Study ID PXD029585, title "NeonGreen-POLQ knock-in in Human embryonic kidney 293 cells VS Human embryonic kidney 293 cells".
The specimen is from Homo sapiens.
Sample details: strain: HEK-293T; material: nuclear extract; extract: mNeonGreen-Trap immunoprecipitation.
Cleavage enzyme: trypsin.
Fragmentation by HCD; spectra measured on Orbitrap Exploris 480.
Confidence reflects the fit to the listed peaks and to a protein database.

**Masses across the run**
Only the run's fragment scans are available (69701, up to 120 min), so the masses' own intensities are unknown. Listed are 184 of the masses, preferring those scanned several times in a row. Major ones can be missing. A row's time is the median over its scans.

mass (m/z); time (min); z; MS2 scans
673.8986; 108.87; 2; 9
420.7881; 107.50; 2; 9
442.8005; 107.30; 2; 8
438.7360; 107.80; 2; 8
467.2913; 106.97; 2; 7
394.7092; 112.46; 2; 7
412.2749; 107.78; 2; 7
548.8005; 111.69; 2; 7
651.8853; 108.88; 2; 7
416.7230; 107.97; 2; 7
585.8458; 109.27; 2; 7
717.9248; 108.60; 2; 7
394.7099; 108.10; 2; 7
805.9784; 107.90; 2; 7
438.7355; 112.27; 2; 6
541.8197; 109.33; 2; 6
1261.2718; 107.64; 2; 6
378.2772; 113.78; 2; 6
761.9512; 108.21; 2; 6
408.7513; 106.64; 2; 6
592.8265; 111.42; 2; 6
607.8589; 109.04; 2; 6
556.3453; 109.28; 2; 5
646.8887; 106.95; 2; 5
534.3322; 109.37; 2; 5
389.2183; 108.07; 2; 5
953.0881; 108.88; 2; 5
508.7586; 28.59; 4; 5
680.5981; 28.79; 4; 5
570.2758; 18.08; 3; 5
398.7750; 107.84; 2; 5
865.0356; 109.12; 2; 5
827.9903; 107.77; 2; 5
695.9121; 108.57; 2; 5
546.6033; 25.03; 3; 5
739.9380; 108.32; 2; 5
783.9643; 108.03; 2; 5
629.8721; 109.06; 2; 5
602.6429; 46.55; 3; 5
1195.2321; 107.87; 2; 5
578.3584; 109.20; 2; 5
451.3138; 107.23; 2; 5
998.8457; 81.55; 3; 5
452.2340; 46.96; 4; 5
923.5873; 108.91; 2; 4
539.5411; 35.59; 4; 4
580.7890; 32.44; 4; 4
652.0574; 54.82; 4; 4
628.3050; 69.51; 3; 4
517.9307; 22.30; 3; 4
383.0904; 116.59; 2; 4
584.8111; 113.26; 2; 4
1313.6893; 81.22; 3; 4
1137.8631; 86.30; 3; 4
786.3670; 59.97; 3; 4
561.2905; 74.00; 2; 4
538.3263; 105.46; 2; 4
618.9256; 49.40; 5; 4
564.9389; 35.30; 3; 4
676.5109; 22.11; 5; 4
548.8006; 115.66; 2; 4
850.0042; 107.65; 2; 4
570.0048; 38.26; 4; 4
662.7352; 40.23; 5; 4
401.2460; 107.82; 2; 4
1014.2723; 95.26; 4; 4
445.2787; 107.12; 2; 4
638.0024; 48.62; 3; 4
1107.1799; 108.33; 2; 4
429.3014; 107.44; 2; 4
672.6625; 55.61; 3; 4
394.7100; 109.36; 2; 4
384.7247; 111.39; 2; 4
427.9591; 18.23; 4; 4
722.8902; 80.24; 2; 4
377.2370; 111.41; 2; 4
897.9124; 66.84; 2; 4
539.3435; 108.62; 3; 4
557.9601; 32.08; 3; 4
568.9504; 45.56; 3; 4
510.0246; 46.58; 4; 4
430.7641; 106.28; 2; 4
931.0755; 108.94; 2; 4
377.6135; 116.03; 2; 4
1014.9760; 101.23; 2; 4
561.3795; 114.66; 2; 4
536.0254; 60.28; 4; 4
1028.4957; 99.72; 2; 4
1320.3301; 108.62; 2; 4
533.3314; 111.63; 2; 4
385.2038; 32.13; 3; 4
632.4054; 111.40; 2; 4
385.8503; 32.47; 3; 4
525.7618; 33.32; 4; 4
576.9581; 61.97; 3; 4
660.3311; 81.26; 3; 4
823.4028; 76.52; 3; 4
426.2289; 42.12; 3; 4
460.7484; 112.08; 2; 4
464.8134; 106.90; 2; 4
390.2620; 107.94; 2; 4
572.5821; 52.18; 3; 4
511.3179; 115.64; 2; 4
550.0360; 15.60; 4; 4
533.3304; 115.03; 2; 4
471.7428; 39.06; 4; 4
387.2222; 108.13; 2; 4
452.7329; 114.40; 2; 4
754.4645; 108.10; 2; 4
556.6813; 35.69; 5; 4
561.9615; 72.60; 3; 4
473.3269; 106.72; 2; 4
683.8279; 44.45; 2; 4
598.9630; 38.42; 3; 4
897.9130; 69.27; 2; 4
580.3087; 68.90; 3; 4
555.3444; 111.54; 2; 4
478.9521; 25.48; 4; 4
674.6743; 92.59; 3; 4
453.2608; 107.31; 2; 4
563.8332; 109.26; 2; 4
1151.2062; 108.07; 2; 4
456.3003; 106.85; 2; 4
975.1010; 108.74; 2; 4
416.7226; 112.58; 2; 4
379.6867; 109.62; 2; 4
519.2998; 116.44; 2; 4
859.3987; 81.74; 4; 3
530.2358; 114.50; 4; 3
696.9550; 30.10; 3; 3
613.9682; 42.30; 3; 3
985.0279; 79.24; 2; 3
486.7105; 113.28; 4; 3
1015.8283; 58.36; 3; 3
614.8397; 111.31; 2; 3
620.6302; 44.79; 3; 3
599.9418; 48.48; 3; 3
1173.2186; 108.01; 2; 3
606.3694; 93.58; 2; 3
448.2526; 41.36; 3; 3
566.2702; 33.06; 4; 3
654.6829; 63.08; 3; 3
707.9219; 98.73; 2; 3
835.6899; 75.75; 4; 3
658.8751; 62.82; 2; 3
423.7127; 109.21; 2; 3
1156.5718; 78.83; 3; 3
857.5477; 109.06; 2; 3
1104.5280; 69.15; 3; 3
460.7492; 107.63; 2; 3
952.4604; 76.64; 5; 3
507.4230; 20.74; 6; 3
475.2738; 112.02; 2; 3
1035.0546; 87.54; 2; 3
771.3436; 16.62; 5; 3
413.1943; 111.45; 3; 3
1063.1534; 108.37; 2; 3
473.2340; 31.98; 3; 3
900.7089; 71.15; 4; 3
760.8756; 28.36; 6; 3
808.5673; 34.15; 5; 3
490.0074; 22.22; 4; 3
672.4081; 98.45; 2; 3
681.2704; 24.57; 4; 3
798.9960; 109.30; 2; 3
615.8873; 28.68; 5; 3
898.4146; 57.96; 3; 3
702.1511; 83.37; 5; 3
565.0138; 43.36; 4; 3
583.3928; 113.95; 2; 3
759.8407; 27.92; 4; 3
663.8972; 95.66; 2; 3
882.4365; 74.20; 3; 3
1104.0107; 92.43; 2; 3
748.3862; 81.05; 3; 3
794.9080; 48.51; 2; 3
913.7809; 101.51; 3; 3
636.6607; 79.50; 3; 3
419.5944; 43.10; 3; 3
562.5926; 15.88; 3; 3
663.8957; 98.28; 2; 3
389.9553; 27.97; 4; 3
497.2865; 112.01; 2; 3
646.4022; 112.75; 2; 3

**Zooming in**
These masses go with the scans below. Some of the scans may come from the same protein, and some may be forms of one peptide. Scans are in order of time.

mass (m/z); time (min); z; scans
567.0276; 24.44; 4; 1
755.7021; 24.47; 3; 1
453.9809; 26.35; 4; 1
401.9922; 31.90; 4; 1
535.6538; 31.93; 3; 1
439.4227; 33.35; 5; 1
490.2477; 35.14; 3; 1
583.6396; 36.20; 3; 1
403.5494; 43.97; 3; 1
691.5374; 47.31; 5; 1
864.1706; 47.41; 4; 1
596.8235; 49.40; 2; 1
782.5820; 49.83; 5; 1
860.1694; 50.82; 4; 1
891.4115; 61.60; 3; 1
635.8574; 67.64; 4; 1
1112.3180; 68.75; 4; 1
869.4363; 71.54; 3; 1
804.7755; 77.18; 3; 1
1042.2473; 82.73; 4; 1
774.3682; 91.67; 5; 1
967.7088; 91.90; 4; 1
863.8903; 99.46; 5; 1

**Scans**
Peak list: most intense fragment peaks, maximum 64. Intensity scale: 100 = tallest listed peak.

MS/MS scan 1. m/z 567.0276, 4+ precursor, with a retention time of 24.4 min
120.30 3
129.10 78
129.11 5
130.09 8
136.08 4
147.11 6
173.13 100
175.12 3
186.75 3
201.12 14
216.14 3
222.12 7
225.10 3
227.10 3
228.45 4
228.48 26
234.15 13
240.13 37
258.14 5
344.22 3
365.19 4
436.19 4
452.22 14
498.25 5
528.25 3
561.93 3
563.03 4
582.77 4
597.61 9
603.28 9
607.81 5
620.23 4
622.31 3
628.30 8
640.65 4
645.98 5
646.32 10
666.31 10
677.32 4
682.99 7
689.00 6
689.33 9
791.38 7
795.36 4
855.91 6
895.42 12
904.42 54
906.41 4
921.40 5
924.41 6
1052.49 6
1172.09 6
Ranked matches:
* SLEKPEGSEKQKEEVDSMSK (confidence 99%)
Explained peaks:
147.11: y1+
234.15: y2+
365.19: y3+
452.22: y4+
666.31: y6+
795.36: y7+
924.41: y8+
1052.49: y9+
791.38: y14++
855.91: y15++
904.42: y16++
603.28: y16+++
645.98: y17+++
689.00: y18+++
201.12: b2+
129.10: y1-H2O+
130.09: y1-NH3+
216.14: y2-H2O+
646.32: y11-NH3++
895.42: y16-H2O++
173.13: a2+
227.10: PE internal
240.13: EK-H2O internal
258.14: EK internal
689.33: y18+++ M+1

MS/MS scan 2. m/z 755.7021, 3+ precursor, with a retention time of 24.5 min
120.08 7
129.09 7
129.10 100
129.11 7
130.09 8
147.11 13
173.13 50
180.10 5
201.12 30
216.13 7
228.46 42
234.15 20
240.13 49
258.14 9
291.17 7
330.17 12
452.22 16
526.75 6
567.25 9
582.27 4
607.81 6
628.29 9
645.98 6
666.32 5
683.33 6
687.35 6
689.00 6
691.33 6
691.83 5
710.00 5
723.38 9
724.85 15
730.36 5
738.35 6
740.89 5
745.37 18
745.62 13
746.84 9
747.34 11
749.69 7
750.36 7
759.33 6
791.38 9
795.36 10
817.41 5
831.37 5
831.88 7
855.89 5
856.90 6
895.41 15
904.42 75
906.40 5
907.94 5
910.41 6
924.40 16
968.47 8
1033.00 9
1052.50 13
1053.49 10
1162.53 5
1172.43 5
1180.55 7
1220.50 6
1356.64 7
The same neutral mass as scan 1, in a different charge state and at about the same time. Shared peaks include scan 1's y7+, y8+, y9+, y14++, y15++, y16++, y17+++ and y18+++.
Ranked matches:
* SLEKPEGSEKQKEEVDSMSK (confidence 99%)
Explained peaks:
147.11: y1+
234.15: y2+
452.22: y4+
567.25: y5+
666.32: y6+
795.36: y7+
924.40: y8+
1052.50: y9+
526.75: y9++
1180.55: y10+
791.38: y14++
855.89: y15++
904.42: y16++
968.47: y17++
645.98: y17+++
1033.00: y18++
689.00: y18+++
201.12: b2+
330.17: b3+
129.10: y1-H2O+
130.09: y1-NH3+
216.13: y2-H2O+
1162.53: y10-H2O+
582.27: y10-NH3++
895.41: y16-H2O++
723.38: b7-H2O+
173.13: a2+
749.69: p-H2O+++
240.13: EK-H2O internal
258.14: EK internal
628.29: PEGSEK internal

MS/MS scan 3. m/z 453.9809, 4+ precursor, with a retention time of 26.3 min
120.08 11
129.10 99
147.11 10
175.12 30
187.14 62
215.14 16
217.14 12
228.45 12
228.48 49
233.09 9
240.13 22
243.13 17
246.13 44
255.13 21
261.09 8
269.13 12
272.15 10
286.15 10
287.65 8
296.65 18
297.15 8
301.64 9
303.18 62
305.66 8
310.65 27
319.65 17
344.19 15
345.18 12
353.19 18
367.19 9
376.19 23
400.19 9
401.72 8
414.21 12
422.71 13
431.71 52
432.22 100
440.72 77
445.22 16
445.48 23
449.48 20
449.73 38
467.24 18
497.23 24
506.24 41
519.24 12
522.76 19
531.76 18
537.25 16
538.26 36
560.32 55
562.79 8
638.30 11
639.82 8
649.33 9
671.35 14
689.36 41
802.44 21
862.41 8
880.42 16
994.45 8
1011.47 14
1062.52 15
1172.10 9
Ranked matches:
* ENRHTIEMIEKEQR (confidence 99%)
Explained peaks:
175.12: y1+
303.18: y2+
432.22: y3+
560.32: y4+
689.36: y5+
345.18: y5++
802.44: y6+
401.72: y6++
467.24: y7++
1062.52: y8+
531.76: y8++
400.19: b3+
537.25: b4+
269.13: b4++
638.30: b5+
319.65: b5++
376.19: b6++
880.42: b7+
440.72: b7++
1011.47: b8+
506.24: b8++
562.79: b9++
286.15: y2-NH3+
414.21: y3-H2O+
272.15: y4-NH3++
671.35: y5-H2O+
522.76: y8-H2O++
519.24: b4-H2O+
310.65: b5-H2O++
367.19: b6-H2O++
862.41: b7-H2O+
431.71: b7-H2O++
994.45: b8-NH3+
497.23: b8-H2O++
449.48: p-H2O++++
449.73: p-NH3++++
187.14: TI-CO internal
215.14: TI internal
233.09: EM-CO internal
243.13: IE internal
261.09: EM internal

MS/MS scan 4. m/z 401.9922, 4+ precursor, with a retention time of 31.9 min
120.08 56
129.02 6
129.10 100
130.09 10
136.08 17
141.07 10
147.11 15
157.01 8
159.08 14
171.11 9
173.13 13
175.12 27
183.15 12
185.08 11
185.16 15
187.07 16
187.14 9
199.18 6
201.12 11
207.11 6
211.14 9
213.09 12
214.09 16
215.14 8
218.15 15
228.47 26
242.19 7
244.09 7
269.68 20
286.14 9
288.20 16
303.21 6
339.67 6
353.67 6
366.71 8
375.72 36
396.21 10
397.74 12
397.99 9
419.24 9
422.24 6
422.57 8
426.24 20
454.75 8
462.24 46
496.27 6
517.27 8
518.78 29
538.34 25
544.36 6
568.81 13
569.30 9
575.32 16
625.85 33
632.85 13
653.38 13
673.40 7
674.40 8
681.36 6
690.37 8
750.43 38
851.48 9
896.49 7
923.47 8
Ranked matches:
* KVLKGEVTPDHLIR (confidence 99%)
Explained peaks:
175.12: y1+
288.20: y2+
538.34: y4+
269.68: y4++
653.38: y5+
750.43: y6+
375.72: y6++
851.48: y7+
426.24: y7++
568.81: y10++
632.85: y11++
422.24: y11+++
366.71: y6-H2O++
211.14: b2-NH3+
397.74: p-NH3++++
286.14: GEV internal
397.99: p-NH3++++ M+1
422.57: y11+++ M+1

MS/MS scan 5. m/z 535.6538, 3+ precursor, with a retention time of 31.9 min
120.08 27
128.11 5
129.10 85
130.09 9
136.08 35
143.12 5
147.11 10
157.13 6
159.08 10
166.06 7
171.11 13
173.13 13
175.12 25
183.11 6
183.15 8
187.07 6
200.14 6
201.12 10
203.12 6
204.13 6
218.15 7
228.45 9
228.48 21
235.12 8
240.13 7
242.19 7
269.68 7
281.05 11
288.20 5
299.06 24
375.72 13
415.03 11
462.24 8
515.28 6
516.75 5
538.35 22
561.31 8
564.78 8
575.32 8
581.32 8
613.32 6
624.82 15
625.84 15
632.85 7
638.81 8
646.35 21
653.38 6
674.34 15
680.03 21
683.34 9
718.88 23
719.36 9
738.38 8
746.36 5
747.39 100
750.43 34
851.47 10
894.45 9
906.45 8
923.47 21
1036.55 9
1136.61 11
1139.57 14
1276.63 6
Same neutral mass as scan 4, at another charge and at about the same time. Recurring here: that scan's y2+, y4+, y4++, y5+, y6+, y6++, y7+ and y11++.
Ranked matches:
* KVLKGEVTPDHLIR (confidence 99%)
Explained peaks:
175.12: y1+
288.20: y2+
538.35: y4+
269.68: y4++
653.38: y5+
750.43: y6+
375.72: y6++
851.47: y7+
1136.61: y10+
632.85: y11++

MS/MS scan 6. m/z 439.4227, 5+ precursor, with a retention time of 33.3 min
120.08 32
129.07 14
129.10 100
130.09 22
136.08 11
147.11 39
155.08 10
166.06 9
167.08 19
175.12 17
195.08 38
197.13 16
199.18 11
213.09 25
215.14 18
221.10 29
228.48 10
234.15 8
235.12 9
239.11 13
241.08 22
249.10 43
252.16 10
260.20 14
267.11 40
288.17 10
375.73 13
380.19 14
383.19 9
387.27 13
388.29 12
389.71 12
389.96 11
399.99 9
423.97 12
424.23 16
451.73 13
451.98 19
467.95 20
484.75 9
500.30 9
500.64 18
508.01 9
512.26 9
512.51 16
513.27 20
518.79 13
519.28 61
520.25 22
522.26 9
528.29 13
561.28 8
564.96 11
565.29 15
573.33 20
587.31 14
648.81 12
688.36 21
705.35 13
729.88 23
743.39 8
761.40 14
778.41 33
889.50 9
Ranked matches:
* EELEHPGVEHFKEEDKLK (confidence 99%)
Explained peaks:
147.11: y1+
260.20: y2+
388.29: y3+
252.16: y4++
761.40: y6+
889.50: y7+
518.79: y8++
587.31: y9++
729.88: y12++
778.41: y13++
519.28: y13+++
564.96: y14+++
129.10: y1-H2O+
130.09: y1-NH3+
743.39: y6-H2O+
241.08: b2-H2O+
380.19: LEH internal
383.19: PGVE internal
520.25: PGVEH internal
120.08: imm. F
565.29: y14+++ M+1

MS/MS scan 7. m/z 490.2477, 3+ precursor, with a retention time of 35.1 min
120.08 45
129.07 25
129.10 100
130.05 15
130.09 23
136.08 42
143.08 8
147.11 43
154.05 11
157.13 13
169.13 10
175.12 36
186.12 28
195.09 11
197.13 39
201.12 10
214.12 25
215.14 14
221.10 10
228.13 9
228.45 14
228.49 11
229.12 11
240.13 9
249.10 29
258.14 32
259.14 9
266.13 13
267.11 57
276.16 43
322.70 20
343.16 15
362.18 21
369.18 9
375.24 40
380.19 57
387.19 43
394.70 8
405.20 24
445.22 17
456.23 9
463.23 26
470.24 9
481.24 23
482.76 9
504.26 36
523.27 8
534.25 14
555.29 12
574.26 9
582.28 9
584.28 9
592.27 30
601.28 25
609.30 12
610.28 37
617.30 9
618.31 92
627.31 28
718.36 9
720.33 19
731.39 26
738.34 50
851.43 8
Ranked matches:
* EHLTEQINVEEK (confidence 99%)
Explained peaks:
147.11: y1+
276.16: y2+
405.20: y3+
504.26: y4+
618.31: y5+
731.39: y6+
267.11: b2+
380.19: b3+
481.24: b4+
610.28: b5+
738.34: b6+
851.43: b7+
129.10: y1-H2O+
130.09: y1-NH3+
258.14: y2-H2O+
387.19: y3-H2O+
601.28: y5-NH3+
249.10: b2-H2O+
362.18: b3-H2O+
463.23: b4-H2O+
592.27: b5-H2O+
720.33: b6-H2O+
186.12: NV-CO internal
197.13: LT-H2O internal
201.12: VE-CO internal
214.12: NV internal
215.14: LT internal
228.13: IN internal
229.12: VE internal

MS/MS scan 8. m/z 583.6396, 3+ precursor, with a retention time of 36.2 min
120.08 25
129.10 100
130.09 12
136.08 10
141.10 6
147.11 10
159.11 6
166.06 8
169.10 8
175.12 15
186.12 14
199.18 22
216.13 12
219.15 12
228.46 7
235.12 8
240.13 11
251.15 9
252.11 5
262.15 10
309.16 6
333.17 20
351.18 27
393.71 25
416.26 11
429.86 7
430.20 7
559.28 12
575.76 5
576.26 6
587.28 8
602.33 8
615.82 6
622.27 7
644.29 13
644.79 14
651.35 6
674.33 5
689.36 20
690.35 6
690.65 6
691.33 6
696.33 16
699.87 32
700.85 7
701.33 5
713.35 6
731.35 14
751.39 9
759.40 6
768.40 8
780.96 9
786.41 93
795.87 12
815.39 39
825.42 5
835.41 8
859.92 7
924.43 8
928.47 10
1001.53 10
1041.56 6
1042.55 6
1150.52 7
Ranked matches:
* NVHPAASASKPSADQIR (confidence 99%)
Explained peaks:
175.12: y1+
416.26: y3+
689.36: y6+
786.41: y7+
393.71: y7++
1001.53: y9+
615.82: y12++
651.35: y13++
699.87: y14++
768.40: y15++
351.18: b3+
835.41: b9+
731.35: b15++
759.40: y15-H2O++
333.17: b3-H2O+
1042.55: b11-H2O+
186.12: a2+
240.13: PAA internal

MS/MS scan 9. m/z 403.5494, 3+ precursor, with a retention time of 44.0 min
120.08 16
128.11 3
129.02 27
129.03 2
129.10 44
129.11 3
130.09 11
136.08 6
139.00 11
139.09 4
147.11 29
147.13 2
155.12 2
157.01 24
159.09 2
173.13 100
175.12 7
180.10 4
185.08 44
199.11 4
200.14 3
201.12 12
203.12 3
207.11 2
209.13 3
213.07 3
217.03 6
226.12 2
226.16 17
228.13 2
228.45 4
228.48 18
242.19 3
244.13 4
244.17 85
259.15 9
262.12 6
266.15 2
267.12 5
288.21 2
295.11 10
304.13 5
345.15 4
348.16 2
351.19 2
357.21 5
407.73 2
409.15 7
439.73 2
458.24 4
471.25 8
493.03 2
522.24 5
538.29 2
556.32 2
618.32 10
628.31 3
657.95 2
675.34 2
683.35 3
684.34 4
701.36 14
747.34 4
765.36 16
Ranked matches:
* SIM(+15.99)FNLKDPK (confidence 45%)
* SLM(+15.99)FNLKDPK (confidence 45%)
I/L variants: identical fragment masses.
Explained peaks under the best match:
147.11: y1+
244.17: y2+
180.10: y3++
201.12: b2+
348.16: b3+
129.10: y1-H2O+
130.09: y1-NH3+
226.16: y2-H2O+
173.13: a2+
357.21: LKD internal
409.15: M(+15.99)FN internal
522.24: IM(+15.99)FN internal
120.08: imm. F

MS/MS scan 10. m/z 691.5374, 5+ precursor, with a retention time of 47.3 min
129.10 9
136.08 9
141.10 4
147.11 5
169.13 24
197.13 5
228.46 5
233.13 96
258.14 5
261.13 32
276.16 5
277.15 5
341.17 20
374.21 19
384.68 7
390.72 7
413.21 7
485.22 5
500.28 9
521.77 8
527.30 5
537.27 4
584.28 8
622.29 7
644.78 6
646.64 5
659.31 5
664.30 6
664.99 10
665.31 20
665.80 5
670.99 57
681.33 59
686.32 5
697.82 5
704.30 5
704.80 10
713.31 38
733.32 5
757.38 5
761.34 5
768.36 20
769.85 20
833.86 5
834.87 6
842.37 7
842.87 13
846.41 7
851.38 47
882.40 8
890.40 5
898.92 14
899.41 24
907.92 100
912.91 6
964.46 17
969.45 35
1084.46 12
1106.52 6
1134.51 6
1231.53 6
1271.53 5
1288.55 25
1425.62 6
Ranked matches:
* ITHKGEIEIESDAPMKEQEAAM(+15.99)EIQEPAANK (confidence 45%)
* ITHKGEIEIESDAPM(+15.99)KEQEAAMEIQEPAANK (confidence 15%)
Positional isomers that this scan does not fully resolve.
Explained peaks under the best match:
147.11: y1+
500.28: y5+
757.38: y7+
413.21: b11+++
129.10: y1-H2O+
197.13: b2-H2O+

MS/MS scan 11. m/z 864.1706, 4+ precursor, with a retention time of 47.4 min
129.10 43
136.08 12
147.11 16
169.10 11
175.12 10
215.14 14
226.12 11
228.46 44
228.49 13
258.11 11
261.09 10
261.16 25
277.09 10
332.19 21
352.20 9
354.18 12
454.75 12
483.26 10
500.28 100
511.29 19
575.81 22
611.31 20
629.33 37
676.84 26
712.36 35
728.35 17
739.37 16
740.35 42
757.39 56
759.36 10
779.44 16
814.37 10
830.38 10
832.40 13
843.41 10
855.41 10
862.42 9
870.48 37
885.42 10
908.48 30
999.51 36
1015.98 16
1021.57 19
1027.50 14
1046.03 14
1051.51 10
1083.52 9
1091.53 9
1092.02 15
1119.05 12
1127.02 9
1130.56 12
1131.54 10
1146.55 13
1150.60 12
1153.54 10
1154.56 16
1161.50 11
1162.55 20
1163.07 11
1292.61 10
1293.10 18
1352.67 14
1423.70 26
Ranked matches:
* ITHKGEIEIESDAPMKEQEAAM(+15.99)EIQEPAANK (confidence 98%)
Explained peaks:
147.11: y1+
261.16: y2+
332.19: y3+
500.28: y5+
629.33: y6+
757.39: y7+
870.48: y8+
999.51: y9+
1146.55: y10+
1015.98: y18++
1051.51: y19++
215.14: b2+
352.20: b3+
779.44: b7+
908.48: b8+
454.75: b8++
1021.57: b9+
511.29: b9++
1150.60: b10+
575.81: b10++
1352.67: b12+
676.84: b12++
1423.70: b13+
712.36: b13++
1083.52: b19++
1119.05: b20++
1154.56: b21++
1292.61: b23++
129.10: y1-H2O+
483.26: y5-NH3+
611.31: y6-H2O+
739.37: y7-H2O+
740.35: y7-NH3+
169.10: AP internal
258.11: EQ internal
277.09: M(+15.99)E internal
354.18: PAAN internal

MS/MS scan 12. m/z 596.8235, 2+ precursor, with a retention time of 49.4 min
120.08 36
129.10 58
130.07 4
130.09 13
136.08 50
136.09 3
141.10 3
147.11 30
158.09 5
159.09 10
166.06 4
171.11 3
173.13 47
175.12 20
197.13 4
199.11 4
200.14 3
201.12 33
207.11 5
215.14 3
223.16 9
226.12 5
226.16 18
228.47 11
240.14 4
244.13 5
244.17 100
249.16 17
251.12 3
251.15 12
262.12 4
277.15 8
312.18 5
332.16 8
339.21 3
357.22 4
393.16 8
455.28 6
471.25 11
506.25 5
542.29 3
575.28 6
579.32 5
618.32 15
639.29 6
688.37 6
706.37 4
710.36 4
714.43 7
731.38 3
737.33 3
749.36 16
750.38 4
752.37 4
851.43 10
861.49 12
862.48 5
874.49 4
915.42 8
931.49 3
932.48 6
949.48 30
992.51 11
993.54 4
Ranked matches:
* SIMFNLKDPK (confidence 50%)
* SLMFNLKDPK (confidence 50%)
I/L variants: identical fragment masses.
Explained peaks under the best match:
147.11: y1+
244.17: y2+
714.43: y6+
861.49: y7+
992.51: y8+
201.12: b2+
332.16: b3+
706.37: b6+
949.48: b8+
129.10: y1-H2O+
130.09: y1-NH3+
226.16: y2-H2O+
931.49: b8-H2O+
173.13: a2+
262.12: FN internal
357.22: LKD internal
393.16: MFN internal
471.25: NLKD internal
506.25: IMFN internal
120.08: imm. F

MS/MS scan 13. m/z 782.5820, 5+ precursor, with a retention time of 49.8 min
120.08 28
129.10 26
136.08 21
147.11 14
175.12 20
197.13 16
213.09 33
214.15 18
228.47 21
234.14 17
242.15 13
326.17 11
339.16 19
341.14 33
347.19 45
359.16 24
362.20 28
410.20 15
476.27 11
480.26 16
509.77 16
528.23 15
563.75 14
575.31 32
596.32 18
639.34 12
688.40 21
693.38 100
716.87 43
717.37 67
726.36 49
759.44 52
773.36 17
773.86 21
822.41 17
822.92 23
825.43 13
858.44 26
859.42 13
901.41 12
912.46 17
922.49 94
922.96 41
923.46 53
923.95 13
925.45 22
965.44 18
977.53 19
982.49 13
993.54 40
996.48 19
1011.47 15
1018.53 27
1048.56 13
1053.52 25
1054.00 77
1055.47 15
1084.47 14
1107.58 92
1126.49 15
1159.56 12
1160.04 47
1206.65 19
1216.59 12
Ranked matches:
* QLNAIESTKIESHETANLQDDRNSQSSSVSYLESK (confidence 90%)
Explained peaks:
147.11: y1+
234.14: y2+
476.27: y4+
639.34: y5+
726.36: y6+
825.43: y7+
912.46: y8+
901.41: y16++
965.44: y17++
242.15: b2+
129.10: y1-H2O+
339.16: b3-NH3+
410.20: b4-NH3+
717.37: b13-H2O++
925.45: b17-NH3++
214.15: a2+
136.08: imm. Y
Probable second peptide in the scan: VDGSVNAYAINVSQK, 2+, precursor 782.90. Ions: b4+ 359.16, y3+ 362.20, y5+ 575.31, y6+ 688.40, y7+ 759.44, y8+ 922.49, y9+ 993.54, y10+ 1107.58, y11+ 1206.65

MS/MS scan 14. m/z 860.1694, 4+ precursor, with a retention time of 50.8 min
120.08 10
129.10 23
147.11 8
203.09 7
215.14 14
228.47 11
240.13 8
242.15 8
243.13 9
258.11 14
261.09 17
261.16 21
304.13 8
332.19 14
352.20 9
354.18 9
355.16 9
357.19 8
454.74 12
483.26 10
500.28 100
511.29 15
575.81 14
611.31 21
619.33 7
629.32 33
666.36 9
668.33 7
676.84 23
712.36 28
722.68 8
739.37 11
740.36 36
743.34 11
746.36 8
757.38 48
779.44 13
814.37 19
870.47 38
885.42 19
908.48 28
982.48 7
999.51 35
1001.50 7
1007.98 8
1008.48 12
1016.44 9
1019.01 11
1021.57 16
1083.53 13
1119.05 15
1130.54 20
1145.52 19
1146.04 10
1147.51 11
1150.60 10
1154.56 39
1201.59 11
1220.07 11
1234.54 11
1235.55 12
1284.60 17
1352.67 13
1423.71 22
Relative to scan 11, the neutral mass is about 16.00 Da lighter. Recurring here: scan 11's y1+, y2+, y3+, y5+, y6+, y7+, y8+ and y9+. Shifted by that mass, divided by the ion's charge: that scan's b23++ to 1284.60, y10+ to 1130.54, y18++ to 1007.98.
Ranked matches:
* ITHKGEIEIESDAPMKEQEAAMEIQEPAANK (confidence 99%)
Explained peaks:
147.11: y1+
261.16: y2+
332.19: y3+
500.28: y5+
629.32: y6+
757.38: y7+
870.47: y8+
999.51: y9+
1130.54: y10+
1201.59: y11+
1007.98: y18++
215.14: b2+
352.20: b3+
666.36: b6+
779.44: b7+
908.48: b8+
454.74: b8++
1021.57: b9+
511.29: b9++
1150.60: b10+
575.81: b10++
619.33: b11++
1352.67: b12+
676.84: b12++
1423.71: b13+
712.36: b13++
1019.01: b18++
1083.53: b19++
722.68: b19+++
1119.05: b20++
746.36: b20+++
1154.56: b21++
1220.07: b22++
1284.60: b23++
129.10: y1-H2O+
483.26: y5-NH3+
611.31: y6-H2O+
739.37: y7-H2O+
740.36: y7-NH3+
982.48: y9-NH3+
885.42: y16-NH3++
1146.04: b21-NH3++
203.09: AM internal
240.13: PAA internal
242.15: IQ internal
243.13: EI internal
258.11: EQ internal
261.09: ME internal
354.18: PAAN internal
355.16: QEP internal
357.19: PMK internal
743.34: PMKEQE internal
1008.48: y18++ M+1

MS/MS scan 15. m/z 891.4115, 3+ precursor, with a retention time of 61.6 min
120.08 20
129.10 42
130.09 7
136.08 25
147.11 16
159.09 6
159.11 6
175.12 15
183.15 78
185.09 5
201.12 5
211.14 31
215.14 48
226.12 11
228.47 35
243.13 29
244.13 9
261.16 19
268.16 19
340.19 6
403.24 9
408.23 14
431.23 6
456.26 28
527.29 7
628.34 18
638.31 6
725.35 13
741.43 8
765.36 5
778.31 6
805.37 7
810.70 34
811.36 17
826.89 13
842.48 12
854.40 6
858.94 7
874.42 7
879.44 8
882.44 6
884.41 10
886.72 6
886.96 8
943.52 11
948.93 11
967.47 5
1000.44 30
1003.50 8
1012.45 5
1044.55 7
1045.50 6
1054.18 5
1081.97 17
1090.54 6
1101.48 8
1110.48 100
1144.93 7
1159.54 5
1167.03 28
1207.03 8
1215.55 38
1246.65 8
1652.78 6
Ranked matches:
* IEPLGYCEDAESNRQLESTEFNK (confidence 99%)
Explained peaks:
147.11: y1+
261.16: y2+
408.23: y3+
638.31: y5+
725.35: y6+
854.40: y7+
967.47: y8+
1652.78: y14+
826.89: y14++
884.41: y15++
948.93: y16++
1000.44: y17++
1081.97: y18++
1110.48: y19++
1167.03: y20++
1215.55: y21++
810.70: y21+++
243.13: b2+
340.19: b3+
129.10: y1-H2O+
130.09: y1-NH3+
244.13: y2-NH3+
1101.48: y19-H2O++
1207.03: y21-NH3++
215.14: a2+
183.15: PL-CO internal
211.14: PL internal
268.16: PLG internal
431.23: PLGY internal
120.08: imm. F
136.08: imm. Y
Probable second peptide in the scan: PAHLLQDDISSSYTTTTTITAPPSR, 3+, precursor 891.78. Ions: y1+ 175.12, y4+ 456.26, y5+ 527.29, y6+ 628.34, y7+ 741.43, y9+ 943.52

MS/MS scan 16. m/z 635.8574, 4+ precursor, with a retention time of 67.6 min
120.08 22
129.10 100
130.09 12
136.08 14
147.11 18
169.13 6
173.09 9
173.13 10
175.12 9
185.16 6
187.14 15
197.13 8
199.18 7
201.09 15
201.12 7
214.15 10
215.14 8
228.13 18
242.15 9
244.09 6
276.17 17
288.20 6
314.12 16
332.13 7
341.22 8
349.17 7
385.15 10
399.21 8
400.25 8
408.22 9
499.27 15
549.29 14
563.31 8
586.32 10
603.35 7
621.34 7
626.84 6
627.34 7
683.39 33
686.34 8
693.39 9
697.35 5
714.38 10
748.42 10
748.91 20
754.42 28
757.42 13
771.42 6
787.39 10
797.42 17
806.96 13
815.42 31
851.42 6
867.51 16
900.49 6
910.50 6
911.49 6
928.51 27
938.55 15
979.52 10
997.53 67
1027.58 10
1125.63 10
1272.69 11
Ranked matches:
* KTLQDQTLVQIFKPLTHSLSDK (confidence 99%)
Explained peaks:
147.11: y1+
349.17: y3+
549.29: y5+
686.34: y6+
787.39: y7+
997.53: y9+
499.27: y9++
1125.63: y10+
563.31: y10++
1272.69: y11+
693.39: y12++
757.42: y13++
806.96: y14++
586.32: b5+
714.38: b6+
815.42: b7+
408.22: b7++
928.51: b8+
1027.58: b9+
129.10: y1-H2O+
130.09: y1-NH3+
979.52: y9-H2O+
748.42: y13-H2O++
748.91: y13-NH3++
697.35: b6-NH3+
797.42: b7-H2O+
399.21: b7-H2O++
910.50: b8-H2O+
911.49: b8-NH3+
173.13: SL-CO internal
187.14: TL-CO internal
197.13: TL-H2O internal
201.12: SL internal
214.15: LQ-CO internal
215.14: TL internal
228.13: VQ internal
242.15: LQ internal
244.09: QD internal
276.17: FK internal
341.22: LVQ internal
120.08: imm. F

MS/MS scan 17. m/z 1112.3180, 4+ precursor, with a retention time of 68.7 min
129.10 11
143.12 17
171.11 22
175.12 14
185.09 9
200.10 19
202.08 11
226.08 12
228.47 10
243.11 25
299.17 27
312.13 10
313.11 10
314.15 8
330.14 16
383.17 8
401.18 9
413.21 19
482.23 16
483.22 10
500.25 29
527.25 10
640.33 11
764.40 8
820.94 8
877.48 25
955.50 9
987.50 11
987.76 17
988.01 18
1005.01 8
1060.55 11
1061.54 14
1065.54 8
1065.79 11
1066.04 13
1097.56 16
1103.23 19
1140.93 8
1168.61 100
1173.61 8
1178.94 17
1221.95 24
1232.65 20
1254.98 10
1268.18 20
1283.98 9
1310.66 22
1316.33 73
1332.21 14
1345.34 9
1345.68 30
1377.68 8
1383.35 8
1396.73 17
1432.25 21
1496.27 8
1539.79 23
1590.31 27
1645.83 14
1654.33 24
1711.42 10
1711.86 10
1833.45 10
Ranked matches:
* VAQNSPSVENIQTSQAEQAKPLQEDILMQNIETVHPFRR (confidence 99%)
Explained peaks:
175.12: y1+
1396.73: y11+
764.40: y12++
820.94: y13++
877.48: y14++
1168.61: y19++
1232.65: y20++
1268.18: y21++
1332.21: y22++
1432.25: y24++
1496.27: y25++
1539.79: y26++
1590.31: y27++
1060.55: y27+++
1654.33: y28++
1103.23: y28+++
1140.93: y29+++
1178.94: y30+++
1221.95: y31+++
1254.98: y32+++
1283.98: y33+++
1316.33: y34+++
1345.34: y35+++
1383.35: y36+++
171.11: b2+
299.17: b3+
413.21: b4+
500.25: b5+
1645.83: y28-NH3++
482.23: b5-H2O+
483.22: b5-NH3+
143.12: a2+
185.09: SP internal
200.10: AQ internal
202.08: NS internal
243.11: QN internal
312.13: QNS-H2O internal
330.14: QNS internal
401.18: AQNS internal
527.25: PSVEN internal
640.33: PSVENI internal
1345.68: y35+++ M+1

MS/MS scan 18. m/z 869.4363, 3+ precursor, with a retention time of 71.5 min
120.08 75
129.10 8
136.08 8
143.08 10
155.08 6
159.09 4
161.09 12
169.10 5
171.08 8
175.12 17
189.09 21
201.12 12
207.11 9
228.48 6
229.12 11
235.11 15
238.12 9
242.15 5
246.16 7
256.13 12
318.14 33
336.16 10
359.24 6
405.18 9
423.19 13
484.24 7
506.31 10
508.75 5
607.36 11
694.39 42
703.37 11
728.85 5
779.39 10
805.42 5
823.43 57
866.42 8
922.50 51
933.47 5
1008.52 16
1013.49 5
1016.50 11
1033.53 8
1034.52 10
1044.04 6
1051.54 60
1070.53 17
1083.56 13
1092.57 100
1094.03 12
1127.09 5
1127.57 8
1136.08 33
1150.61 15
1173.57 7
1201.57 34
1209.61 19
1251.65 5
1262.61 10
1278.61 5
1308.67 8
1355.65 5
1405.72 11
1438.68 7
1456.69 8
Ranked matches:
* STFSPAPRPEMPGTVEVESTFLAR (confidence 99%)
Explained peaks:
175.12: y1+
246.16: y2+
359.24: y3+
506.31: y4+
607.36: y5+
694.39: y6+
823.43: y7+
922.50: y8+
1051.54: y9+
1150.61: y10+
1251.65: y11+
1308.67: y12+
1405.72: y13+
703.37: y13++
1008.52: y18++
1044.04: y19++
1092.57: y20++
1136.08: y21++
1209.61: y22++
189.09: b2+
336.16: b3+
423.19: b4+
1070.53: b10+
1201.57: b11+
1355.65: b13+
1456.69: b14+
728.85: b14++
805.42: y7-H2O+
1033.53: y9-H2O+
1034.52: y9-NH3+
1083.56: y20-H2O++
1127.57: y21-NH3++
171.08: b2-H2O+
318.14: b3-H2O+
405.18: b4-H2O+
1438.68: b14-H2O+
161.09: a2+
1173.57: a11+
155.08: PG internal
169.10: PA internal
201.12: TV internal
207.11: FS-CO internal
229.12: VE internal
235.11: FS internal
238.12: SPA-H2O internal
256.13: SPA internal
484.24: PGTVE internal
120.08: imm. F

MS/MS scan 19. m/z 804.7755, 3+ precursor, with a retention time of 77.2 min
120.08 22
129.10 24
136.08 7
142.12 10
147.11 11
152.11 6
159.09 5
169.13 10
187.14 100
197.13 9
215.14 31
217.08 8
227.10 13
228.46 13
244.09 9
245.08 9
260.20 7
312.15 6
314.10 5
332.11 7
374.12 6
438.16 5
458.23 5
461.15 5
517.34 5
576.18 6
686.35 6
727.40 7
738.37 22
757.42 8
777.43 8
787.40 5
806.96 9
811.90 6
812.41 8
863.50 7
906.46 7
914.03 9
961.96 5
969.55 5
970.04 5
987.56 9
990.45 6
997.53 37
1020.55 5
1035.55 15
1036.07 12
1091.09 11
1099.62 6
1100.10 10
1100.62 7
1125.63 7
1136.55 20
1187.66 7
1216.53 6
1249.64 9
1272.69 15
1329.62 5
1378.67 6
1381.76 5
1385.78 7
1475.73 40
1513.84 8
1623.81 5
Against scan 16, the neutral mass is about 128.10 Da lighter. Shared peaks include scan 16's y1+, y6+, y7+, y9+, y10+, y11+, y13++ and y14++. Moved by the same mass: that scan's b5+ to 458.23 (b4+ here).
Ranked matches:
* TLQDQTLVQIFKPLTHSLSDK (confidence 99%)
Explained peaks:
147.11: y1+
686.35: y6+
787.40: y7+
997.53: y9+
1125.63: y10+
1272.69: y11+
1385.78: y12+
1513.84: y13+
757.42: y13++
806.96: y14++
863.50: y15++
914.03: y16++
215.14: b2+
458.23: b4+
129.10: y1-H2O+
1091.09: y19-NH3++
197.13: b2-H2O+
187.14: a2+
244.09: QD internal
120.08: imm. F
Probable second peptide in the scan: LTDSEDEFPEITEEMEKEIK, 3+, precursor 804.70. Ions: y2+ 260.20, y4+ 517.34, y7+ 906.46, y9+ 1136.55, y10+ 1249.64, y12+ 1475.73

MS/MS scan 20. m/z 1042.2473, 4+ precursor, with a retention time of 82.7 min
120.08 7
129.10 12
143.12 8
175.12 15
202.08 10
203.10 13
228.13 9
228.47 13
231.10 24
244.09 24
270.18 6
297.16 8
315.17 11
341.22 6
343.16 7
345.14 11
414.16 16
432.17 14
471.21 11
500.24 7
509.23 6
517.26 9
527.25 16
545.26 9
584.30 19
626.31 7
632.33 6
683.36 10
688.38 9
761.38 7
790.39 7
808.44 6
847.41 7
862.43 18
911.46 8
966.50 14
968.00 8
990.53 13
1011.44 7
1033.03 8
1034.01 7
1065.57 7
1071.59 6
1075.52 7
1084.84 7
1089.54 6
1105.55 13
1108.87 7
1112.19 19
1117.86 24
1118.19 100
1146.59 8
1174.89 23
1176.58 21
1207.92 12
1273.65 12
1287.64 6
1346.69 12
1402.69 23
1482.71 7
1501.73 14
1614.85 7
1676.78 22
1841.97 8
Ranked matches:
* TENSLVGLP(+15.99)SCVDEVTECN(-17.03)LELKDTMGIADKTENTLER (confidence 35%)
Explained peaks:
175.12: y1+
632.33: y5+
761.38: y6+
862.43: y7+
990.53: y8+
1105.55: y9+
1176.58: y10+
1346.69: y12+
847.41: y15++
911.46: y16++
968.00: y17++
1676.78: y30++
1118.19: y30+++
1174.89: y32+++
1207.92: y33+++
231.10: b2+
345.14: b3+
432.17: b4+
545.26: b5+
414.16: b4-H2O+
527.25: b5-H2O+
626.31: b6-H2O+
203.10: a2+
517.26: a5+
202.08: NS internal
244.09: EN internal
270.18: LVG internal
297.16: NSL-H2O internal
315.17: NSL internal

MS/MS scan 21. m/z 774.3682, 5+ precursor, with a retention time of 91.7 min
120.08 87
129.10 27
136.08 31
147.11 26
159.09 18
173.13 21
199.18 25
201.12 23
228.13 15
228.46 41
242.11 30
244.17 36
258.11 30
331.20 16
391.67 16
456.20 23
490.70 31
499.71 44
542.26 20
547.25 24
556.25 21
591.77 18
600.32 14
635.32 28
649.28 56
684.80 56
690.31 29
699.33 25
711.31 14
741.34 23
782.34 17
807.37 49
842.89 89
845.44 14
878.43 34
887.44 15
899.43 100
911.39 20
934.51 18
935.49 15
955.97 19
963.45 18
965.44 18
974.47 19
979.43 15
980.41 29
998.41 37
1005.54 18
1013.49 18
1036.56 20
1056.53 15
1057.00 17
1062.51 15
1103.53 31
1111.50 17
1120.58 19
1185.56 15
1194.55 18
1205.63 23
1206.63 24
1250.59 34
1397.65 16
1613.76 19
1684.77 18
Ranked matches:
* KHSDNEAESIADALSSTSNILASEFFEEEKQESPK (confidence 99%)
Explained peaks:
147.11: y1+
244.17: y2+
331.20: y3+
845.44: y7+
974.47: y8+
1103.53: y9+
1250.59: y10+
1397.65: y11+
699.33: y11++
1613.76: y13+
807.37: y13++
1684.77: y14+
842.89: y14++
899.43: y15++
955.97: y16++
1056.53: y18++
711.31: b6+
782.34: b7+
391.67: b7++
911.39: b8+
456.20: b8++
998.41: b9+
499.71: b9++
1111.50: b10+
556.25: b10++
591.77: b11++
649.28: b12++
684.80: b13++
741.34: b14++
979.43: b19++
965.44: b27+++
129.10: y1-H2O+
1185.56: y21-NH3++
980.41: b9-H2O+
490.70: b9-H2O++
547.25: b10-H2O++
173.13: SI-CO internal
201.12: SI internal
228.13: NI internal
258.11: QE internal
120.08: imm. F

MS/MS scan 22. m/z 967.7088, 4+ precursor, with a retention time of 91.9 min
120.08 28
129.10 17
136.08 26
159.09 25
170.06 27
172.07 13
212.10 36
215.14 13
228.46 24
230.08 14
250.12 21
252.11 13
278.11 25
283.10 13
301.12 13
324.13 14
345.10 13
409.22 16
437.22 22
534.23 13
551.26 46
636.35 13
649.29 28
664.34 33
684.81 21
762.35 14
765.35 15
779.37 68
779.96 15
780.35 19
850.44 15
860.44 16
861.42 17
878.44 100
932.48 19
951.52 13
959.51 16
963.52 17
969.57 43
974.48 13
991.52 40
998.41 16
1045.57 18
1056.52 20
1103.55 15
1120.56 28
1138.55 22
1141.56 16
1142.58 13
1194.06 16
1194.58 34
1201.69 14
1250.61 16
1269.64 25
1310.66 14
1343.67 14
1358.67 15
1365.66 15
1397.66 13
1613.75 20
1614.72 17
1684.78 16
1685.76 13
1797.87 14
The same neutral mass as scan 21, in a different charge state and at about the same time. The peaks in common include that scan's b12++, b13++, y8+, y10+, y11+, y13+, y14+ and y18++.
Ranked matches:
* KHSDNEAESIADALSSTSNILASEFFEEEKQESPK (confidence 90%)
Explained peaks:
974.48: y8+
1250.61: y10+
1397.66: y11+
1613.75: y13+
1684.78: y14+
1797.87: y15+
1056.52: y18++
1194.06: y21++
998.41: b9+
649.29: b12++
684.81: b13++
129.10: y1-H2O+
1141.56: y20-H2O++
120.08: imm. F

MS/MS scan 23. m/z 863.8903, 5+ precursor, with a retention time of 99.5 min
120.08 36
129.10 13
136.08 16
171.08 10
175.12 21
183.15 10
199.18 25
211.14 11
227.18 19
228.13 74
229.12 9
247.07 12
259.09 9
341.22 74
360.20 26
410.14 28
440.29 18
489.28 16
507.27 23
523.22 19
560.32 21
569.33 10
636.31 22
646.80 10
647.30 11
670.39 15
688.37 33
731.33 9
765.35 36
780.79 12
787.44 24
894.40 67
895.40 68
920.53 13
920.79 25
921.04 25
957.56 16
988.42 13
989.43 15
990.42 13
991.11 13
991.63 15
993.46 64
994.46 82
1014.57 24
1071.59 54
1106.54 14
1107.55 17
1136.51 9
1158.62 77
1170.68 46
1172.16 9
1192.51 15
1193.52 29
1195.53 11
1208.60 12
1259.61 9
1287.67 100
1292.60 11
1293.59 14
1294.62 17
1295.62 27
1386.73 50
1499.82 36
Ranked matches:
* DMYLIPLGATDKIPHPLVPFDGPGLELHRPNLLLGLIIR at M+1 (confidence 60%)
Explained peaks:
175.12: y1+
991.11: y18++
1170.68: y21++
780.79: y21+++
247.07: b2+
410.14: b3+
523.22: b4+
636.31: b5+
120.08: imm. F
136.08: imm. Y

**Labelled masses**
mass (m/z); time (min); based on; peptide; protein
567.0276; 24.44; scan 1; SLEKPEGSEKQKEEVDSMSK; PHF3
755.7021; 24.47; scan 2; SLEKPEGSEKQKEEVDSMSK; PHF3
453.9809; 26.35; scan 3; ENRHTIEMIEKEQR; PHF3
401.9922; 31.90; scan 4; KVLKGEVTPDHLIR; PHF3
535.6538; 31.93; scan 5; KVLKGEVTPDHLIR; PHF3
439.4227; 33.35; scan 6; EELEHPGVEHFKEEDKLK; PHF3
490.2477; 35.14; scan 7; EHLTEQINVEEK; PHF3
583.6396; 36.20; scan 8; NVHPAASASKPSADQIR; PHF3
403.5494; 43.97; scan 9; SIM(+15.99)FNLKDPK (I or L uncertain); PHF3 (or a close relative)
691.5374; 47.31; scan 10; ITHKGEIEIESDAPMKEQEAAM(+15.99)EIQEPAANK (only a guess); PHF3, if the peptide is right
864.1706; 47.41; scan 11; ITHKGEIEIESDAPMKEQEAAM(+15.99)EIQEPAANK; PHF3
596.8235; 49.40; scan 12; SIMFNLKDPK (I or L uncertain); PHF3 (or a close relative)
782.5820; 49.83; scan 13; QLNAIESTKIESHETANLQDDRNSQSSSVSYLESK; PHF3
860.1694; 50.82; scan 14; ITHKGEIEIESDAPMKEQEAAMEIQEPAANK; PHF3
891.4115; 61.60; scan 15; IEPLGYCEDAESNRQLESTEFNK; PHF3
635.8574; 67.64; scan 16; KTLQDQTLVQIFKPLTHSLSDK; PHF3
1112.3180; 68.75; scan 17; VAQNSPSVENIQTSQAEQAKPLQEDILMQNIETVHPFRR; PHF3
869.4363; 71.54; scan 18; STFSPAPRPEMPGTVEVESTFLAR; PHF3
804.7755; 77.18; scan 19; TLQDQTLVQIFKPLTHSLSDK; PHF3
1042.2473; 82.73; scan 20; TENSLVGLP(+15.99)SCVDEVTECN(-17.03)LELKDTMGIADKTENTLER (only a guess); PHF3, if the peptide is right
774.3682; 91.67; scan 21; KHSDNEAESIADALSSTSNILASEFFEEEKQESPK; PHF3
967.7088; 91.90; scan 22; KHSDNEAESIADALSSTSNILASEFFEEEKQESPK; PHF3
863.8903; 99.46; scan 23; DMYLIPLGATDKIPHPLVPFDGPGLELHRPNLLLGLIIR at M+1 (uncertain); PHF3, if the peptide is right

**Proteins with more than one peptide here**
- Scans 1, 2, 3, 4, 5, 6, 7, 8, 9, 11, 12, 13, 14, 15, 16, 17, 18, 19, 21 and 22: 15 peptides of PHD finger protein 3 (PHF3, Q92576). These scans cover residues 396-418, 450-484, 578-599, 645-662, 912-928, 983-992, 999-1012, 1030-1043, 1053-1103, 1146-1204, 1689-1700 and 1718-1756 of its 2039 residues. 1 of the peptides could also come from a close relative. Scans 10, 20 and 23 may belong here too.